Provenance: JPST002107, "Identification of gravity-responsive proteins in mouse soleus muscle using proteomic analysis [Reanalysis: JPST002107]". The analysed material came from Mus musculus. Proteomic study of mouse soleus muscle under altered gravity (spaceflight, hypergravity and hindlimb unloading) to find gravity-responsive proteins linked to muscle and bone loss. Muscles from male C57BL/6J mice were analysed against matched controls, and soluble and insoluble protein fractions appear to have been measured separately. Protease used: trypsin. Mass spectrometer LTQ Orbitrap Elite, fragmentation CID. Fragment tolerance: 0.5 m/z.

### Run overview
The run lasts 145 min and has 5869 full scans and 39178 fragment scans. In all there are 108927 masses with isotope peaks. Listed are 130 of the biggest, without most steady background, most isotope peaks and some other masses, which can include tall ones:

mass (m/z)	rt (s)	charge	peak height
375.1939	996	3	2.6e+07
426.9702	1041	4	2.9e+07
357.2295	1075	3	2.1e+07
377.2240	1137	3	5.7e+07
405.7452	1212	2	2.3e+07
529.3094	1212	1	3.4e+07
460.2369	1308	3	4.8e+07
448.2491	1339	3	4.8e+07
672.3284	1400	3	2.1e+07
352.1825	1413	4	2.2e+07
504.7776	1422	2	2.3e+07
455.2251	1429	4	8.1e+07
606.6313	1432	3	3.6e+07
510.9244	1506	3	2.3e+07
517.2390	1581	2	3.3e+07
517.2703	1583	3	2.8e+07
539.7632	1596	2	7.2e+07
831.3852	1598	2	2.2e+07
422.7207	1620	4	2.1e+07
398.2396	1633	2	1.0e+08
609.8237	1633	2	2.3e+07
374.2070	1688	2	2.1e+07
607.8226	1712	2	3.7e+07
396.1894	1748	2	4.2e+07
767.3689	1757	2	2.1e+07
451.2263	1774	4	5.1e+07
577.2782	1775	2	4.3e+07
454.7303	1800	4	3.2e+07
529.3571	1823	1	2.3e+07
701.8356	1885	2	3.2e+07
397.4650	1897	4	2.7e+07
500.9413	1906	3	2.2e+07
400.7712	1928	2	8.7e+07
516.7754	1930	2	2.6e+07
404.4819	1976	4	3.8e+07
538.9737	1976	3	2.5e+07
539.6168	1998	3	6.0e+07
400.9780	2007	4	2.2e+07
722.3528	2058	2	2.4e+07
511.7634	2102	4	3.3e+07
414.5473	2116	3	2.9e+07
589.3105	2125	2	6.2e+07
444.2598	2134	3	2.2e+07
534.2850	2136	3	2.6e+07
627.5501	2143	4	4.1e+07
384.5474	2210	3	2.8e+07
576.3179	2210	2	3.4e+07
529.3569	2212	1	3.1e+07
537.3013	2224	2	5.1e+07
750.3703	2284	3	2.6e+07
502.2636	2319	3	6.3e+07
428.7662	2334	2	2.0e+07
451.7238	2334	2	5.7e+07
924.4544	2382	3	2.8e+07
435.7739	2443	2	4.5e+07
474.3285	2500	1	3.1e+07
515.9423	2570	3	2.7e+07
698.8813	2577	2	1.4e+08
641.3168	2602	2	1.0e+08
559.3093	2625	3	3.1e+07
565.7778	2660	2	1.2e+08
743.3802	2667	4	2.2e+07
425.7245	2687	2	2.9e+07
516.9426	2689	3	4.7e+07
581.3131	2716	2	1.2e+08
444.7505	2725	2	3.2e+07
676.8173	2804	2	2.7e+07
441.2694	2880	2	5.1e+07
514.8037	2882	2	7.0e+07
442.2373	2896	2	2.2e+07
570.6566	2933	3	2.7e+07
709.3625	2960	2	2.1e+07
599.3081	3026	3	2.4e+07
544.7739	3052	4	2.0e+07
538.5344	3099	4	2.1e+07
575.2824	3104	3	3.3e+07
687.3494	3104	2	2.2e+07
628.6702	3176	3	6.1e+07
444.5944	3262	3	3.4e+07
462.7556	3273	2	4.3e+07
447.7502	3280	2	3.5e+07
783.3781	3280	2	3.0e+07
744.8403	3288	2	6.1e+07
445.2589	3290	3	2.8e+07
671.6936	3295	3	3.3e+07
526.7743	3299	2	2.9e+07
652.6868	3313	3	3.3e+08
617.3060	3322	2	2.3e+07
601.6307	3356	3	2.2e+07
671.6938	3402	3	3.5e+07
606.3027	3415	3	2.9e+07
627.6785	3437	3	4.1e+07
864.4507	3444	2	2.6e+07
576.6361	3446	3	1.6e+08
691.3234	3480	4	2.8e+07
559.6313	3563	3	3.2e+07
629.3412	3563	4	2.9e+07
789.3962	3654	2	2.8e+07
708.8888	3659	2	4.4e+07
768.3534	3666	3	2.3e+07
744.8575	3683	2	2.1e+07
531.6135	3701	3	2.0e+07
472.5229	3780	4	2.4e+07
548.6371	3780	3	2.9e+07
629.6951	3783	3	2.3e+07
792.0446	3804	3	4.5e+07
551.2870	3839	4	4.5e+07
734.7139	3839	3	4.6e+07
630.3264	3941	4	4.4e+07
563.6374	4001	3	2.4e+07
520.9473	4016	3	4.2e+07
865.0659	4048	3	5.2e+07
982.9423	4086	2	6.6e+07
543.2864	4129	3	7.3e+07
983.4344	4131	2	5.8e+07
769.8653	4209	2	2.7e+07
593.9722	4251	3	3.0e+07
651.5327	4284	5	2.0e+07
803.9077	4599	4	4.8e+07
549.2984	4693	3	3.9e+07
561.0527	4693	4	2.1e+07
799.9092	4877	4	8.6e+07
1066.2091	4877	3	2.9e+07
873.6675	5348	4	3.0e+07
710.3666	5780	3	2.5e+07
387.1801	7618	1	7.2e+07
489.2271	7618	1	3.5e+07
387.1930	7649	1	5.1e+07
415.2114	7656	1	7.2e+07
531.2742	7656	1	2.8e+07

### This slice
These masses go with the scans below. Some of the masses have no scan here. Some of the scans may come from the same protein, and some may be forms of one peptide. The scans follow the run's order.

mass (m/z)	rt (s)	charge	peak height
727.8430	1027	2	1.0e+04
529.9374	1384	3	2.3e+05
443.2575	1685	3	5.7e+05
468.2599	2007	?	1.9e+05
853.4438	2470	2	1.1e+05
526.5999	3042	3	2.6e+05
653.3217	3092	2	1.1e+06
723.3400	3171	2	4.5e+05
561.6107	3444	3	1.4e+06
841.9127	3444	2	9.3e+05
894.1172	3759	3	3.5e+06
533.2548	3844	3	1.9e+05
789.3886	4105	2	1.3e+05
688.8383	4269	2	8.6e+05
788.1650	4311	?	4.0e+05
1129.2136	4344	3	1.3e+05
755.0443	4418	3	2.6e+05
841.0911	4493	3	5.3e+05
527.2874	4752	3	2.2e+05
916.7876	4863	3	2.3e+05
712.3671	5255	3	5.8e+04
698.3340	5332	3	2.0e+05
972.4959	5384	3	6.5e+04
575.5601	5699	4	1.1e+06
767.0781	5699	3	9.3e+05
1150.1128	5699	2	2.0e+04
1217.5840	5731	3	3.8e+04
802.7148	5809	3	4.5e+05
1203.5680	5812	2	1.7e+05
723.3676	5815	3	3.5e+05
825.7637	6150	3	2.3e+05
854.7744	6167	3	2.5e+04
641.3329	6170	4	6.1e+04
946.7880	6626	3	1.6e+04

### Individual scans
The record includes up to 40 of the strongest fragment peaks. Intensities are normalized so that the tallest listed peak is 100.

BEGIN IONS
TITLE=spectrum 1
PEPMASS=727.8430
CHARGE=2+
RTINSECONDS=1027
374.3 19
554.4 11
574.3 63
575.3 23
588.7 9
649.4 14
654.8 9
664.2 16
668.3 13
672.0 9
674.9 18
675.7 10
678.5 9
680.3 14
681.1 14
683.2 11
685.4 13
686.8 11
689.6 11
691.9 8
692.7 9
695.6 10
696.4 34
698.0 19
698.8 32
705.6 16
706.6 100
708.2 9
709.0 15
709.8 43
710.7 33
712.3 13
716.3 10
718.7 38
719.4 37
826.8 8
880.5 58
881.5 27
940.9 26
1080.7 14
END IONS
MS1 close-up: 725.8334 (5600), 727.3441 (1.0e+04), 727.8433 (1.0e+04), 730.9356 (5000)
Potential peptides: {"RGPGGENPDAEAQR at M+1": 0.75}
Explained peaks:
374.3: y3
554.4: b6
574.3: y5
575.3: y5 isotope
649.4: y13++
668.3: b7
689.6: y6
718.7: prec-H2O++
880.5: b9
881.5: b9 isotope
1080.7: b11

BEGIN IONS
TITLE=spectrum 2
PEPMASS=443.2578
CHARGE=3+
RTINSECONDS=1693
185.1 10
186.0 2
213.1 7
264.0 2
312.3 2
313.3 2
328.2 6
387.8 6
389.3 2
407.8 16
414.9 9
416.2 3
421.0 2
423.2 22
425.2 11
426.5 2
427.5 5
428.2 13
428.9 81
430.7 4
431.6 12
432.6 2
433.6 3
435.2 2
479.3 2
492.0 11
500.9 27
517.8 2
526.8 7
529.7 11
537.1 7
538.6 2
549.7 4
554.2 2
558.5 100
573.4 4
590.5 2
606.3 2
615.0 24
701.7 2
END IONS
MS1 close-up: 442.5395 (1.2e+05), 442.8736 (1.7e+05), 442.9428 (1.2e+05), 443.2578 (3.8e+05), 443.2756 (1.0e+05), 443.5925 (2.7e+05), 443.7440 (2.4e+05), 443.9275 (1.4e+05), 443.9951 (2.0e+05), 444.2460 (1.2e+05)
Potential peptides: {"VLDPEGK[Carbamyl]GTIKK": 0.40, "VLDPEGKGTIK[Carbamyl]K": 0.35, "VLDPEGKGTIKK[Carbamyl]": 0.10}
Explained peaks, assuming the first:
185.1: a2
213.1: b2
328.2: b3
387.8: y7++
425.2: b4
492.0: y9-H2O++
500.9: y9++
554.2: b5
558.5: y10++
615.0: y11++

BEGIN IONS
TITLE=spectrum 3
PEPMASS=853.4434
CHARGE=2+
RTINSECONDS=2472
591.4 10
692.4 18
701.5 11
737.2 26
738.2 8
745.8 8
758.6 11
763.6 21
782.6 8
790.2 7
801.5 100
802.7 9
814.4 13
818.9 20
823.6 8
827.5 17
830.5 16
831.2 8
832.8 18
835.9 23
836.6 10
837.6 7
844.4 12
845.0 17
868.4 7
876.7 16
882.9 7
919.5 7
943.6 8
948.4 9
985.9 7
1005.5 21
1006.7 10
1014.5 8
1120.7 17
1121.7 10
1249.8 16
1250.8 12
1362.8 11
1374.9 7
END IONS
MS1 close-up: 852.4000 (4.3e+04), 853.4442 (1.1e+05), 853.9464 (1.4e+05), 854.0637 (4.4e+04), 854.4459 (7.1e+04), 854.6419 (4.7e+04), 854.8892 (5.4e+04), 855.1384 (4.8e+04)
Potential peptides: {"SKQLEDELATMQK[Carbamidomethyl]K": 0.65, "SKQLEDELATMQKK[Carbamidomethyl]": 0.05, "SKQLEDELATM[Carbamidomethyl]QKK": 0.05}
Explained peaks, assuming the first:
591.4: y4
692.4: y5
701.5: b6
763.6: y6
830.5: b7
844.4: prec-H2O++
876.7: y7
943.6: b8
1005.5: y8
1006.7: y8 isotope
1014.5: b9
1120.7: y9
1121.7: y9 isotope
1249.8: y10
1250.8: y10 isotope
1362.8: y11
1374.9: b12

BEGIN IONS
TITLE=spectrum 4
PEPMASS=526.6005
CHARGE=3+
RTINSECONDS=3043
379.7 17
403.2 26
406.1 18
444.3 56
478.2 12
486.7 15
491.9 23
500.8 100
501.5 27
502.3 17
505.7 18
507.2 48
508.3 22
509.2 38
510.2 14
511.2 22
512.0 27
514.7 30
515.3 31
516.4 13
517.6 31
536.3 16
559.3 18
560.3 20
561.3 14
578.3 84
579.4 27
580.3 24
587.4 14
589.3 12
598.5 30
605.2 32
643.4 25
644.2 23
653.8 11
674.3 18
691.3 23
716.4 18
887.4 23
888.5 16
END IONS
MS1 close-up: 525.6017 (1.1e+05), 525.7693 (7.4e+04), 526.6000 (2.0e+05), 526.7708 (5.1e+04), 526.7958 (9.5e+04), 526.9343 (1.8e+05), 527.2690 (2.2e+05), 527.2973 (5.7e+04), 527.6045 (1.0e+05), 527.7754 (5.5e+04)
Potential peptides: {"[Carbamidomethyl]-SKQLEDELATMQK": 0.40, "SK[Carbamidomethyl]QLEDELATMQK": 0.30}
Explained peaks, assuming the first:
379.7: b6++
406.1: y3
444.3: b7++
500.8: b8++
507.2: y4
508.3: y4 isotope
536.3: b9++
578.3: y5
579.4: y5 isotope
589.3: y10++
643.4: b5
674.3: y6-NH3
691.3: y6
716.4: b12++
887.4: b7
888.5: b7 isotope

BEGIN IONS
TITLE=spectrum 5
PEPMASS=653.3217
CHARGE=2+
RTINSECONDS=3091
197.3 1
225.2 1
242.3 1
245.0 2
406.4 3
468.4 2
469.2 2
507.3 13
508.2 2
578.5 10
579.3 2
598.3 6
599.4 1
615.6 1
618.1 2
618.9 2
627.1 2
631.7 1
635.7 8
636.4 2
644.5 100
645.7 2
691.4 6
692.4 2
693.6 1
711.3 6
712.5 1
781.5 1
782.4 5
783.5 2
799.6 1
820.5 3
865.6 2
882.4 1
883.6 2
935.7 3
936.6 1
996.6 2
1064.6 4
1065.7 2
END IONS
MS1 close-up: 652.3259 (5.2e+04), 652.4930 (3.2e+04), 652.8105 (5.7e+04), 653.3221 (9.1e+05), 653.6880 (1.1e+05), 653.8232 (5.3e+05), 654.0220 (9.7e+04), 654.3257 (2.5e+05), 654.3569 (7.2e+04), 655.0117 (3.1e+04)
Potential peptides: {"QLEDELATMQK": 0.99}
Explained peaks:
406.4: y3
469.2: b4-NH3
507.3: y4
508.2: y4 isotope
578.5: y5
579.3: y5 isotope
598.3: b5-NH3
599.4: b5-NH3 isotope
644.5: prec-H2O++
691.4: y6
692.4: y6 isotope
711.3: b6-NH3
712.5: b6-NH3 isotope
782.4: b7-NH3
783.5: b7-NH3 isotope
820.5: y7
883.6: b8-NH3
935.7: y8
936.6: y8 isotope
1064.6: y9
1065.7: y9 isotope

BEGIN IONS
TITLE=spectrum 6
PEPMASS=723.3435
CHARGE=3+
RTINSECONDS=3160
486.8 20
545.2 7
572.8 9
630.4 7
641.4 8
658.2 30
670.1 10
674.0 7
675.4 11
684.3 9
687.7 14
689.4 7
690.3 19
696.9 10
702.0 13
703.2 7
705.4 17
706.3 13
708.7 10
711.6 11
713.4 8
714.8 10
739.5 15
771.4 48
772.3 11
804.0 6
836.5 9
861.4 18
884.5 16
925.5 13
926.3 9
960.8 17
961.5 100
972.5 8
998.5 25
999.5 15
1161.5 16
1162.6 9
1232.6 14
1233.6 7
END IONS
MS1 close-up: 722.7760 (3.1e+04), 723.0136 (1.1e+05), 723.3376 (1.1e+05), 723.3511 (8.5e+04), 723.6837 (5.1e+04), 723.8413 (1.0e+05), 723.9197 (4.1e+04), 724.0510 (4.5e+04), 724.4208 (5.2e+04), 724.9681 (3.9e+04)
Potential peptides: {"VFAEN[Deamidated]EYGIGDPGETRDAVK": 0.75}
Explained peaks:
486.8: y9++
545.2: b5-NH3
572.8: y11++
641.4: y18+++
658.2: y13++
689.4: y6
739.5: y14++
804.0: y15++
861.4: y16++
926.3: y17++ or b17++
961.5: y18++
972.5: y9

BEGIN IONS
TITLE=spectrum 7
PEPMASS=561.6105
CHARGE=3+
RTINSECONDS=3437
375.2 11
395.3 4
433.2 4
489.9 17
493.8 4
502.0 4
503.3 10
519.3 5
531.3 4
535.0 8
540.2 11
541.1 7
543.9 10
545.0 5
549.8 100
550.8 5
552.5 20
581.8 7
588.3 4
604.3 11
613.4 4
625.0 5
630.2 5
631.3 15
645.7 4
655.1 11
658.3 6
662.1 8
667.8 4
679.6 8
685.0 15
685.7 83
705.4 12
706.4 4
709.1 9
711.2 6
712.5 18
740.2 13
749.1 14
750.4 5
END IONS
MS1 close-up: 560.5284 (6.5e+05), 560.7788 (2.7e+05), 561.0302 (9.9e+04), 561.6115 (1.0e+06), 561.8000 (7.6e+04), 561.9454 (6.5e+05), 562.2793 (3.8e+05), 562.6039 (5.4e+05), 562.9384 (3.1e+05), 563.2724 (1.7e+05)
Potential peptides: {"ADYVREMLTTQAER": 0.99}
Explained peaks:
375.2: y3
489.9: b8++
503.3: y4
540.2: b9++ or y9++
588.3: b5-NH3
604.3: y5
655.1: b11++
705.4: y6
706.4: y6 isotope
749.1: y12++

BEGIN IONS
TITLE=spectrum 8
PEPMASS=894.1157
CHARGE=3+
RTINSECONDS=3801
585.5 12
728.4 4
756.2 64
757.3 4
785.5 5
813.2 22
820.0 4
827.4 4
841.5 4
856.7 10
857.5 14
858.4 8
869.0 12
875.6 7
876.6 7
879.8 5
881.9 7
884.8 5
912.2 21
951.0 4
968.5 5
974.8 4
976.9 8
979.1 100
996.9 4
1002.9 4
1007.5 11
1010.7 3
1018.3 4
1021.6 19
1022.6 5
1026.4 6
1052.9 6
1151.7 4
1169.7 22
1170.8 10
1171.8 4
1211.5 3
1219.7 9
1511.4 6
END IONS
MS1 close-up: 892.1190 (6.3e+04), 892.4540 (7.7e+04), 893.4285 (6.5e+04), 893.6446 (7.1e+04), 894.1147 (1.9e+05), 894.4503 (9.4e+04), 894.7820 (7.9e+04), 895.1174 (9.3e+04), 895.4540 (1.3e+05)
Potential peptides: {"[Carbamyl]-TEKEVVESPQPPFPGETPQSGLQR": 0.30, "TEK[Carbamyl]EVVESPQPPFPGETPQSGLQR": 0.05}
Explained peaks, assuming the first:
585.5: y11++
756.2: y14++
785.5: y7
820.0: y15++
841.5: b7-NH3
912.2: y17++
1026.4: y19++
1151.7: y11-H2O
1169.7: y11

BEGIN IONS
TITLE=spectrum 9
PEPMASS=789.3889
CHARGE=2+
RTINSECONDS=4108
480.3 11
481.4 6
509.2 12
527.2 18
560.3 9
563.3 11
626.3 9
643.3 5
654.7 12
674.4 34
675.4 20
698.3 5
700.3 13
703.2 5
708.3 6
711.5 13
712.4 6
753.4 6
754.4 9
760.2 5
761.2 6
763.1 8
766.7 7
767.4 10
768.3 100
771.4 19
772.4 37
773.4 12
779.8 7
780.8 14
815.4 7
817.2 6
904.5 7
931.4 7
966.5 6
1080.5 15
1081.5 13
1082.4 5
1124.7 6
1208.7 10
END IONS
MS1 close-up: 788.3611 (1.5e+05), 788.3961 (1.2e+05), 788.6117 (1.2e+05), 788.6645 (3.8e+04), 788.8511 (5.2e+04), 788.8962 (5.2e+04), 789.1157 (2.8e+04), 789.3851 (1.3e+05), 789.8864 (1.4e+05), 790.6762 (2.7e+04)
Potential peptides: {"[Carbamyl]-LNVKNEELDAMMK": 0.80, "LNVK[Carbamyl]NEELDAMMK": 0.05}
Explained peaks, assuming the first:
480.3: y4
654.7: y11++
708.3: y6
711.5: y12++
1080.5: y9
1208.7: y10

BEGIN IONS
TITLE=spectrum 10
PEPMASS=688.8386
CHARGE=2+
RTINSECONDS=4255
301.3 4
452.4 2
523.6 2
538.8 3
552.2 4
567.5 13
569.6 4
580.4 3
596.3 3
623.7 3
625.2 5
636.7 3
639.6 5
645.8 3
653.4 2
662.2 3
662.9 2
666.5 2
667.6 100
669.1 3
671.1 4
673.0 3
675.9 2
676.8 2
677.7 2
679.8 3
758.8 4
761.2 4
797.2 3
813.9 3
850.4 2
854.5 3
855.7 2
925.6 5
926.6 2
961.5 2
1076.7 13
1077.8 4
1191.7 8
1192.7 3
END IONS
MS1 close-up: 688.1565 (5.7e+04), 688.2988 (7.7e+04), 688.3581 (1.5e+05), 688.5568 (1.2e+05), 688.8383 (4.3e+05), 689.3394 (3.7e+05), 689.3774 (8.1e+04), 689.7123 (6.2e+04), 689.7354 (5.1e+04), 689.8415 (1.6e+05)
Potential peptides: no confident match

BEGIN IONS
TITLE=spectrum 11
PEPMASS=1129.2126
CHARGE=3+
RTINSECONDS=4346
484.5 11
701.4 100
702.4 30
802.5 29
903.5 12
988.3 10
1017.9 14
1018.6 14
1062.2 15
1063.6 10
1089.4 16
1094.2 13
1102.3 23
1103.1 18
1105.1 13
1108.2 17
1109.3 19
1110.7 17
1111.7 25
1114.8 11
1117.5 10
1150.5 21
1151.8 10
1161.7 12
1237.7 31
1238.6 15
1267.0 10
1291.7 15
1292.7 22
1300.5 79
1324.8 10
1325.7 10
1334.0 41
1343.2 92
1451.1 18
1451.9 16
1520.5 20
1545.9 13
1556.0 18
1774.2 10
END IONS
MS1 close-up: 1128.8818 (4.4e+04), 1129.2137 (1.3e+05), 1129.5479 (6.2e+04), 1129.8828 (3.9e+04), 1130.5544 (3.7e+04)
Potential peptides: {"SAVLISSKP[Oxidation]GC[Carbamidomethyl]FVAGADIN[Deamidated]MLSSC[Carbamidomethyl]TTPQEATR": 0.50, "SAVLISSKPGC[Carbamidomethyl]FVAGADIN[Deamidated]M[Oxidation]LSSC[Carbamidomethyl]TTPQEATR": 0.20, "SAVLISSKPGC[Carbamidomethyl]FVAGADINM[Oxidation]LSSC[Carbamidomethyl]TTPQEATR at M+1": 0.15}
Explained peaks, assuming the first:
484.5: b5
701.4: y6
702.4: y6 isotope
802.5: y7
903.5: y8
1018.6: b20++
1062.2: y20++
1063.6: y9
1150.5: y10
1237.7: y11
1238.6: y11 isotope
1291.7: y24-H2O++
1292.7: b25++
1300.5: y24++
1343.2: b26++
1520.5: b29++
1556.0: b30++ or y29-H2O++

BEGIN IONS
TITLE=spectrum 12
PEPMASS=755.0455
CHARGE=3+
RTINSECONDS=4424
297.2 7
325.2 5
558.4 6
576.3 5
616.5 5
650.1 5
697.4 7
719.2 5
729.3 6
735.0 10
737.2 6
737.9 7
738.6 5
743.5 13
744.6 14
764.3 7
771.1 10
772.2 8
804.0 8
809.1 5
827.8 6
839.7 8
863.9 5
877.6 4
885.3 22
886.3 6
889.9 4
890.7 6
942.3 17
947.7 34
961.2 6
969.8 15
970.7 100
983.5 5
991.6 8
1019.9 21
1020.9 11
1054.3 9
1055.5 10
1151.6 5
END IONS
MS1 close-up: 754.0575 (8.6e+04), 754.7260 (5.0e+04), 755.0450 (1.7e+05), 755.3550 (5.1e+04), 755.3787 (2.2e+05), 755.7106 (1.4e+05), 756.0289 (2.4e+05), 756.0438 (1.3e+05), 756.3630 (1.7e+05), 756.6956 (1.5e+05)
Potential peptides: {"GPAVGIDLGTTYSC[Carbamidomethyl]VGVFQHGK": 0.90}
Explained peaks:
325.2: b4
616.5: y5
771.1: y14++
885.3: y16++
969.8: y18++
1019.9: y19++
1055.5: y20++

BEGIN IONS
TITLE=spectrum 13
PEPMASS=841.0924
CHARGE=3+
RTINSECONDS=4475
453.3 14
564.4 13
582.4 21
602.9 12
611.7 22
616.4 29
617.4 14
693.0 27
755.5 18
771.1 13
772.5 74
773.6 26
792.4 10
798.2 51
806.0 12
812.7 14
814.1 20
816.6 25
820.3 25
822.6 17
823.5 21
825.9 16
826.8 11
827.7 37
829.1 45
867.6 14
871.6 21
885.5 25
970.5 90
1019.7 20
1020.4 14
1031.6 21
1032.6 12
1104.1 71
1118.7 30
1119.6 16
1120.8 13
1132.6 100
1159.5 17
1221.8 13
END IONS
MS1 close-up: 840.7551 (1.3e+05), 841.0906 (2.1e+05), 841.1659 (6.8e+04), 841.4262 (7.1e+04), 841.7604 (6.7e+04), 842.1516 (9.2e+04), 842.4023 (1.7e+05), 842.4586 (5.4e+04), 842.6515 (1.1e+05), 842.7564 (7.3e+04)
Potential peptides: {"[Carbamyl]-SKGPAVGIDLGTTYSC[Carbamidomethyl]VGVFQHGK": 0.30}
Explained peaks:
616.4: y5
617.4: y5 isotope
755.5: y7-NH3 or y22+++
771.1: y14++
772.5: y7
773.6: y7 isotope
798.2: y23+++
825.9: b16++
827.7: y15++
871.6: y8
1019.7: y19++
1031.6: y9
1032.6: y9 isotope
1118.7: y10
1119.6: y10 isotope
1159.5: b22++

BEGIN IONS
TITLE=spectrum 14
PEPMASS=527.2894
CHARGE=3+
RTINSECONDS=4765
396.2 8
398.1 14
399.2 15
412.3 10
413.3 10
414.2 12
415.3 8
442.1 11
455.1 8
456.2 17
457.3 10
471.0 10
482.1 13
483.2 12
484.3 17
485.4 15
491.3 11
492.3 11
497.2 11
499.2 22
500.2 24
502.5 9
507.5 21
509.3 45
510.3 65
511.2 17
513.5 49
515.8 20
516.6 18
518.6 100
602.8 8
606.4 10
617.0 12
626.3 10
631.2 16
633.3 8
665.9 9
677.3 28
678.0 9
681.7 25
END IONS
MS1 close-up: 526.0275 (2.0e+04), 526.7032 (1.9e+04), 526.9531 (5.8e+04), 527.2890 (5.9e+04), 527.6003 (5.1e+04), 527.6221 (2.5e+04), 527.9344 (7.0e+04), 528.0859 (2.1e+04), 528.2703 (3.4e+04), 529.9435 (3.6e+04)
Potential peptides: none found

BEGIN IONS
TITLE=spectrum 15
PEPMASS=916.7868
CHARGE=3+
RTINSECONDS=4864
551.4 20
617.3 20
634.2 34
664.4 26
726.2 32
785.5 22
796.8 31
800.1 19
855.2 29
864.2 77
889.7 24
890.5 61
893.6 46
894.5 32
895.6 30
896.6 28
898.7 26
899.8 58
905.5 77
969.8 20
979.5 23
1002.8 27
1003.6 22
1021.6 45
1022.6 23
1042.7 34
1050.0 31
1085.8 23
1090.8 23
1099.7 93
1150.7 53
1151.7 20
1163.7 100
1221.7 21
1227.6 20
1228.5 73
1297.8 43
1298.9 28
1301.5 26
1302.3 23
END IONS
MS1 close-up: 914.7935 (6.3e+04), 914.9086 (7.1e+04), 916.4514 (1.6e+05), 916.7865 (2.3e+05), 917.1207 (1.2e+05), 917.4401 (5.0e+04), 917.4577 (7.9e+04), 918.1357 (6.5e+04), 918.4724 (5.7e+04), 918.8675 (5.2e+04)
Potential peptides: {"K[Carboxymethyl]RIEGGSSNVFSMFEQTQIQEFK": 0.30}
Explained peaks:
551.4: y4
617.3: b11++
664.4: y5
800.1: b14++
855.2: y22+++
893.6: y7
894.5: y7 isotope
1003.6: y8-H2O
1021.6: y8
1022.6: y8 isotope
1090.8: b19-H2O++
1099.7: b19++
1150.7: y9
1151.7: y9 isotope
1163.7: b20++
1228.5: b21++
1297.8: y10
1298.9: y10 isotope

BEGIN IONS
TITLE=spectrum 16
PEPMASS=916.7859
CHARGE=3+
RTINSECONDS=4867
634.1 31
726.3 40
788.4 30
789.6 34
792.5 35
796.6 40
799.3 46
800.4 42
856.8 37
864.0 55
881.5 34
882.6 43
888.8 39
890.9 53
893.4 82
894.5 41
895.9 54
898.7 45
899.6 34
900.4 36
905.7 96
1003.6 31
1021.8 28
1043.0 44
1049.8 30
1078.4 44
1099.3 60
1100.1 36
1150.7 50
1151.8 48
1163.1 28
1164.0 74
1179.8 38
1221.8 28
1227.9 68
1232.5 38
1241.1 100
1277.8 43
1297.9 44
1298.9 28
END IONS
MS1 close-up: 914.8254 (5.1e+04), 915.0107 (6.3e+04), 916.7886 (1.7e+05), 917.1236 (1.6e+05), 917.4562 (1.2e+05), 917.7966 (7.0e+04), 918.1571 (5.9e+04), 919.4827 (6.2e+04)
Potential peptides: {"K[Carboxymethyl]RIEGGSSNVFSMFEQTQIQEFK": 0.30}
Explained peaks:
726.3: b13++
792.5: y6
881.5: y14++
893.4: y7
894.5: y7 isotope
1021.8: y8
1043.0: b18++
1150.7: y9
1164.0: b20++
1297.9: y10
1298.9: y10 isotope

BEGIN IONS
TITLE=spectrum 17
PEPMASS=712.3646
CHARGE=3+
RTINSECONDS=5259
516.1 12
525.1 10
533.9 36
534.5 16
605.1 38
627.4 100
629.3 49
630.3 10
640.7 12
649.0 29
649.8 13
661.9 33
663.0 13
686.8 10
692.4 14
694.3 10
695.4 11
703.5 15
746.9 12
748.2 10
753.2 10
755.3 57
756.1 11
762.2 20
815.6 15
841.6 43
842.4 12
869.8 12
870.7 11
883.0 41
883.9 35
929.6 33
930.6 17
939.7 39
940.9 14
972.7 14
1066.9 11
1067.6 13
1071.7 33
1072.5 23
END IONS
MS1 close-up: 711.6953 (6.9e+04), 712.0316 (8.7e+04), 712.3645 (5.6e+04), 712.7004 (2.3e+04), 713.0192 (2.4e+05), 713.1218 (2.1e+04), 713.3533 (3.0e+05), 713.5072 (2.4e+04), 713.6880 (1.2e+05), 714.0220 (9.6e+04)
Potential peptides: none found

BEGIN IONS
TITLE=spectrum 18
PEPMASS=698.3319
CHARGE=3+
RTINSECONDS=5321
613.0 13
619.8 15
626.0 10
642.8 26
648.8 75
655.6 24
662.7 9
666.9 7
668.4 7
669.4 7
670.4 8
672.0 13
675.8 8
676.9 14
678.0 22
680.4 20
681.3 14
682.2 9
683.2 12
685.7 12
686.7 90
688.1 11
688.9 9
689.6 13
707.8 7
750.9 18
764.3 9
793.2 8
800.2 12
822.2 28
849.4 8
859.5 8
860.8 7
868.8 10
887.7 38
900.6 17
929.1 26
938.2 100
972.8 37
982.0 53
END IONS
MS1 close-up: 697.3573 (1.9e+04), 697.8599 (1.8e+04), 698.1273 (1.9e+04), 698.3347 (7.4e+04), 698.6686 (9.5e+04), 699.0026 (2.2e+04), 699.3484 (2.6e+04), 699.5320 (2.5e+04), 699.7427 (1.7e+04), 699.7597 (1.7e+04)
Potential peptides: {"[Carbamidomethyl]-YKAISDELDHALNDMTSI": 0.20, "YK[Carbamidomethyl]AISDELDHALNDMTSI": 0.05, "YKAISDELDH[Carbamidomethyl]ALNDMTSI": 0.05}
Explained peaks, assuming the first:
707.8: b12++
822.2: b14++
887.7: b15++
938.2: b16++

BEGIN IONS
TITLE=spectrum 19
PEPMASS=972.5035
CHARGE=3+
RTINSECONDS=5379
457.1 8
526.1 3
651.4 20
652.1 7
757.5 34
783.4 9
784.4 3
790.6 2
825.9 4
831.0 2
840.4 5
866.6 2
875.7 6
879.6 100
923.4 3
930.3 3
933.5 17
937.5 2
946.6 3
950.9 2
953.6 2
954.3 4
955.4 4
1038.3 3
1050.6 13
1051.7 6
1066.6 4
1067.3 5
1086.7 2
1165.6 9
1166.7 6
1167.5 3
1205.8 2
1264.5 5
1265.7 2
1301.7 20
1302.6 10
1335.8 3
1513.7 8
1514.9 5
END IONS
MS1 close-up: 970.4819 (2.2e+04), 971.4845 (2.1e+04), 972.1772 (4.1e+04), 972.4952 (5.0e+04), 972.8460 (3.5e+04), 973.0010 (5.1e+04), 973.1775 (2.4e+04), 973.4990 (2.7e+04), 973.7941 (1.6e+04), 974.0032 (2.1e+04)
Potential peptides: {"N[Deamidated]KFGC[Carbamidomethyl]GPPVEIGPILAVDPLGPPTSPER": 0.45, "NKFGC[Carbamidomethyl]GPPVEIGPILAVDPLGPPTSPER at M+1": 0.05}
Explained peaks, assuming the first:
783.4: y7
784.4: y7 isotope
840.4: y8
933.5: b18++
953.6: y9
1050.6: y10
1051.7: y10 isotope
1067.3: b21++
1165.6: y11
1166.7: y11 isotope
1264.5: y12
1335.8: y13

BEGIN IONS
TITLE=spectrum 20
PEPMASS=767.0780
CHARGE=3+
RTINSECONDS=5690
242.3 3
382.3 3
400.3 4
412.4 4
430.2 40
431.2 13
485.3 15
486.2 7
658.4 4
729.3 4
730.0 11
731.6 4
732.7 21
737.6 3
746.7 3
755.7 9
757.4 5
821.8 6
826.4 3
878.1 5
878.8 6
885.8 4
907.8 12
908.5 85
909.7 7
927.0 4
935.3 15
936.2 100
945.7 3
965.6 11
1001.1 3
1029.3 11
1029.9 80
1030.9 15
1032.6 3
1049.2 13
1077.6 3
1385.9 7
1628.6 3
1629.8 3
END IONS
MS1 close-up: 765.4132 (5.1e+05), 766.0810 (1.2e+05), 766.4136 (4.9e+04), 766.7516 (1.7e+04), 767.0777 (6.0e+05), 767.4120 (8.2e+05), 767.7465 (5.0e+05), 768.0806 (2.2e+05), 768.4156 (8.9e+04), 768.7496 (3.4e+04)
Potential peptides: {"LKGADPEDVITGAFKVLDPEGK": 0.99}
Explained peaks:
242.3: b2
412.4: y4-H2O
430.2: y4
431.2: y4 isotope
485.3: b5
486.2: b5 isotope
658.4: y6
737.6: y14++
757.4: y7
821.8: b16++
826.4: b8
878.1: b17++
907.8: y17++
935.3: b18++
965.6: y18++
1001.1: y19++
1029.9: y20++
1032.6: y9

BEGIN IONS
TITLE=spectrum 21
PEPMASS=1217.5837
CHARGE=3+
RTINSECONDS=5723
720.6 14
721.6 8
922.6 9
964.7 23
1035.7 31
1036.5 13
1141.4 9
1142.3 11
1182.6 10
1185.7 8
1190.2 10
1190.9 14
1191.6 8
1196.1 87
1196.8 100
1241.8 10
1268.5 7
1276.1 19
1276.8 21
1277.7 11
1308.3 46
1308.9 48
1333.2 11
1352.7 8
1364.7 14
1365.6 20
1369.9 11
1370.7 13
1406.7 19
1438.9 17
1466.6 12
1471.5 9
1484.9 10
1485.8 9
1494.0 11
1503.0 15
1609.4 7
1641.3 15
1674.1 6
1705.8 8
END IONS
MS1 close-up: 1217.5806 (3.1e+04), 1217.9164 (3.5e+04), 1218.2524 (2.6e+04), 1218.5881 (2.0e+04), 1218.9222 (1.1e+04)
Potential peptides: {"KIEFEQFLPMM[Oxidation]QAISNNKDQGGYEDFVEGLR at M+1": 0.85}
Explained peaks:
720.6: y6
721.6: y6 isotope
922.6: b7
964.7: y8 or y17++
1035.7: b8
1141.4: b19++
1196.1: b20-H2O++
1241.8: y11
1308.3: y23++
1364.7: y24++
1369.9: y12
1484.9: y13
1485.8: y13 isotope

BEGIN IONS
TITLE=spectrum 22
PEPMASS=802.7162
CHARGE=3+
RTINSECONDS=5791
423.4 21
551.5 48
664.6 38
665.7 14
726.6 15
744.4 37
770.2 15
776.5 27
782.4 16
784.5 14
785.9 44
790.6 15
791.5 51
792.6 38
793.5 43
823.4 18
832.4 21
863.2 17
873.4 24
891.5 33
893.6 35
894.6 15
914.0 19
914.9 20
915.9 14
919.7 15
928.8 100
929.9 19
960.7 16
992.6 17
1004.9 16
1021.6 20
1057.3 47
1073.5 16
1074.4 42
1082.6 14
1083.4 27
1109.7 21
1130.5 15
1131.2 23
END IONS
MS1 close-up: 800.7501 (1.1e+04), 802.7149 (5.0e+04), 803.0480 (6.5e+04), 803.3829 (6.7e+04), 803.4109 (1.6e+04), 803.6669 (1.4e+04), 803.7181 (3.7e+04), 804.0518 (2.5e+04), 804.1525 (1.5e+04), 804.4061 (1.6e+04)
Potential peptides: {"IEGGSSNVFSMFEQTQIQEFK": 0.99}
Explained peaks:
423.4: y3
551.5: y4
664.6: y5
665.7: y5 isotope
744.4: b8
832.4: y13++
863.2: b16-H2O++
891.5: b9
893.6: y7
894.6: y7 isotope
919.7: b17-H2O++
928.8: b17++
992.6: b18++
1021.6: y8
1057.3: b19++
1082.6: y19++
1109.7: b11
1130.5: b20++

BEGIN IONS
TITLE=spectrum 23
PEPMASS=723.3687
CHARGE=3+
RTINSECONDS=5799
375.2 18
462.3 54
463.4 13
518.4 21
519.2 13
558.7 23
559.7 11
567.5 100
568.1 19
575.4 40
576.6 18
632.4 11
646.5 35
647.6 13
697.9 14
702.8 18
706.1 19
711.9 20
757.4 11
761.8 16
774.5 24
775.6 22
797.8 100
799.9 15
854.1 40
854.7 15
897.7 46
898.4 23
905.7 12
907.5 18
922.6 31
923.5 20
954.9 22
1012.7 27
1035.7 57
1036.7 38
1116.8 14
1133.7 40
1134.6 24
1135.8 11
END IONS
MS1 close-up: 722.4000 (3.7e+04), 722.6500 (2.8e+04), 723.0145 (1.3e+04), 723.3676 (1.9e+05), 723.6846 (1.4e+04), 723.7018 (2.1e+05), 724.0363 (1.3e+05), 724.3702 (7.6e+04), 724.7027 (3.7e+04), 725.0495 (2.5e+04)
Potential peptides: {"KIEFEQFLPMMQAISNNK": 0.99}
Explained peaks:
375.2: y3
462.3: y4
463.4: y4 isotope
518.4: b4
575.4: y5
576.6: y5 isotope
632.4: b10++
646.5: y6
647.6: y6 isotope
757.4: b6-H2O or y7-NH3
761.8: y13++ or b12++
774.5: y7
797.8: b13++
854.1: b14++
897.7: b15++
922.6: b7
923.5: b7 isotope
1035.7: b8
1133.7: y10
1134.6: y10 isotope

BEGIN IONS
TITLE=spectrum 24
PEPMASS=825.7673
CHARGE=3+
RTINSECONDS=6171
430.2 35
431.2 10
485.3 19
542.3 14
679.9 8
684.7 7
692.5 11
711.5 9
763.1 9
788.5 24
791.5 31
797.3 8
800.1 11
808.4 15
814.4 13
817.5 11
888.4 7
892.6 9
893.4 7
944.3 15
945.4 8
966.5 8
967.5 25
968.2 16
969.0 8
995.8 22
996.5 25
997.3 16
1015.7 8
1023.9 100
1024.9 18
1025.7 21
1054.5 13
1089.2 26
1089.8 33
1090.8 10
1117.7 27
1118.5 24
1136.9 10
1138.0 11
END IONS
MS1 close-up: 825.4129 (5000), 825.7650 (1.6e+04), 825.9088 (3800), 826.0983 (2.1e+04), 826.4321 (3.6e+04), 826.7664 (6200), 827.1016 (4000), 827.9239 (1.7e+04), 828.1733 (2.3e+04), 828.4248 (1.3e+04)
Potential peptides: {"[Carbamidomethyl]-LKGADPEETILNAFKVFDPEGK": 0.15, "LKGADPEETILNAFK[Carbamidomethyl]VFDPEGK": 0.10, "LK[Carbamidomethyl]GADPEETILNAFKVFDPEGK": 0.10}
Explained peaks, assuming the first:
430.2: y4
431.2: y4 isotope
542.3: b5
692.5: y6
791.5: y7
892.6: b16++
966.5: b17++
967.5: y17++
1023.9: b18++
1089.2: y20++
1136.9: b20++

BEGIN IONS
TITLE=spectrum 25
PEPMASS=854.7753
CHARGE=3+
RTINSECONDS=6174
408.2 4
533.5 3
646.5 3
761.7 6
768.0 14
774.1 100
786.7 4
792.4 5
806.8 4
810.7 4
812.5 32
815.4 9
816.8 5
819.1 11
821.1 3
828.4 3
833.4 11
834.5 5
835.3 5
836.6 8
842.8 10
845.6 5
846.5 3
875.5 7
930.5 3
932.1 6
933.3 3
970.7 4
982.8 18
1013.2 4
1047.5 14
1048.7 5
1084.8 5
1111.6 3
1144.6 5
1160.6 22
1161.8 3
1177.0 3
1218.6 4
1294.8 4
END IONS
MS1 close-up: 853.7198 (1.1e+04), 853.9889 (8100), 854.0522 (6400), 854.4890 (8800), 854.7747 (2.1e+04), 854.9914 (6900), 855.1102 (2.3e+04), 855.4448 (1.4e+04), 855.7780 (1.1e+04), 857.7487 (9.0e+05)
Potential peptides: {"GADPEETILNAFKVFDPEGKGSLK": 0.90}
Explained peaks:
408.2: y8++
774.1: y21+++
812.5: y22+++
815.4: y8
816.8: b15++
819.1: y15++
875.5: y16++
930.5: y9
932.1: y17++
982.8: y18++
1047.5: y19++
1160.6: y21++

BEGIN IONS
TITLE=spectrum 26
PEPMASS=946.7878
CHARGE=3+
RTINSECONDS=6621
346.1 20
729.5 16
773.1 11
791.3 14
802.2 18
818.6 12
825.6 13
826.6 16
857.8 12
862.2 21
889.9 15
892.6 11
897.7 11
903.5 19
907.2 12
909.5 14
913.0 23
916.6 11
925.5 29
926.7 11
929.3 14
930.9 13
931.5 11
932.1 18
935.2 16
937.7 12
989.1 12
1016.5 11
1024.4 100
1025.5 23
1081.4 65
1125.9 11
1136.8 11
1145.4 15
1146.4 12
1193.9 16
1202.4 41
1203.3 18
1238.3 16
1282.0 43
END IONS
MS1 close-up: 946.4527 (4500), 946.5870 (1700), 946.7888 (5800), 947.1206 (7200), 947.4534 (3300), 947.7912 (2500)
Potential peptides: {"[Carbamyl]-SFSADQIADFKEAFLLFDRTGEC[Carbamidomethyl]K": 0.30}
Explained peaks:
825.6: y21+++
857.8: y14++ or b15++
903.5: y23+++
930.9: y15++
1024.4: y17++
1202.4: y20++ or b21++

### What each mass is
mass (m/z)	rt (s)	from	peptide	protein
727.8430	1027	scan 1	RGPGGENPDAEAQR at M+1 (uncertain)	Prob1, if the peptide is right
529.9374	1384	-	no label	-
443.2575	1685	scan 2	VLDPEGK[Carbamyl]GTIKK (site uncertain)	Myl11
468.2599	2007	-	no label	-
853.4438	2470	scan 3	SKQLEDELATMQK[Carbamidomethyl]K (uncertain)	Tpm3, if the peptide is right
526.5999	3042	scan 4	[Carbamidomethyl]-SKQLEDELATMQK (only a guess)	Tpm3, if the peptide is right
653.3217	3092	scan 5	QLEDELATMQK	Tpm3
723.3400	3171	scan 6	VFAEN[Deamidated]EYGIGDPGETRDAVK (uncertain)	Ttn, if the peptide is right
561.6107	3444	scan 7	ADYVREMLTTQAER	Myl2
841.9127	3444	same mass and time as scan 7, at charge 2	ADYVREMLTTQAER	Myl2
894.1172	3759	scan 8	[Carbamyl]-TEKEVVESPQPPFPGETPQSGLQR (only a guess)	Stac3, if the peptide is right
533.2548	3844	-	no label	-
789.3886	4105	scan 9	[Carbamyl]-LNVKNEELDAMMK (site uncertain)	Myl11
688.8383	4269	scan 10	no label	-
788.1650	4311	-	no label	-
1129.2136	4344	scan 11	SAVLISSKP[Oxidation]GC[Carbamidomethyl]FVAGADIN[Deamidated]MLSSC[Carbamidomethyl]TTPQEATR (modification uncertain)	Hadha
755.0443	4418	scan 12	GPAVGIDLGTTYSC[Carbamidomethyl]VGVFQHGK	Hspa8
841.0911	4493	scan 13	[Carbamyl]-SKGPAVGIDLGTTYSC[Carbamidomethyl]VGVFQHGK (only a guess)	Hspa8, if the peptide is right
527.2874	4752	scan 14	no label	-
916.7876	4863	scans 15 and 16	K[Carboxymethyl]RIEGGSSNVFSMFEQTQIQEFK (only a guess)	Myl2, if the peptide is right
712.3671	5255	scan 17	no label	-
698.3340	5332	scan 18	[Carbamidomethyl]-YKAISDELDHALNDMTSI (only a guess)	Tpm3, if the peptide is right
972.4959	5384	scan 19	N[Deamidated]KFGC[Carbamidomethyl]GPPVEIGPILAVDPLGPPTSPER (only a guess)	Ttn, if the peptide is right
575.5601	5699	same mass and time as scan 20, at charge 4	LKGADPEDVITGAFKVLDPEGK	Myl11
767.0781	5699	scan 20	LKGADPEDVITGAFKVLDPEGK	Myl11
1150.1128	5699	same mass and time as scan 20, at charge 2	LKGADPEDVITGAFKVLDPEGK	Myl11
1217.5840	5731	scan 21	KIEFEQFLPMM[Oxidation]QAISNNKDQGGYEDFVEGLR at M+1	Myl1
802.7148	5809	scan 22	IEGGSSNVFSMFEQTQIQEFK	Myl2
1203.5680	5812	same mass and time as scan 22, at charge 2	IEGGSSNVFSMFEQTQIQEFK	Myl2
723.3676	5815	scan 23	KIEFEQFLPMMQAISNNK	Myl1
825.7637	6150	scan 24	[Carbamidomethyl]-LKGADPEETILNAFKVFDPEGK (only a guess)	Myl2, if the peptide is right
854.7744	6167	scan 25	GADPEETILNAFKVFDPEGKGSLK	Myl2
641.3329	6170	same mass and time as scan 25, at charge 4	GADPEETILNAFKVFDPEGKGSLK	Myl2
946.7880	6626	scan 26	[Carbamyl]-SFSADQIADFKEAFLLFDRTGEC[Carbamidomethyl]K (only a guess)	a variant or close relative of Myl1, if the peptide is right

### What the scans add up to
- Scans 2, 9 and 20: 3 peptides of Myosin regulatory light chain 11 (Myl11, P97457). These scans cover residues 60-72 and 91-117 of its 169 residues.
- Scans 7, 22 and 25: 3 peptides of Myosin regulatory light chain 2, ventricular/cardiac muscle isoform (Myl2, P51667). These scans cover residues 10-30 and 92-129 of its 166 residues. Scans 15, 16 and 24 may belong here too.
- Scans 21 and 23: 2 peptides of Myosin light chain 1/3, skeletal muscle isoform (Myl1, P05977). These scans cover residues 101-131 of its 188 residues. Scan 26 may belong here too.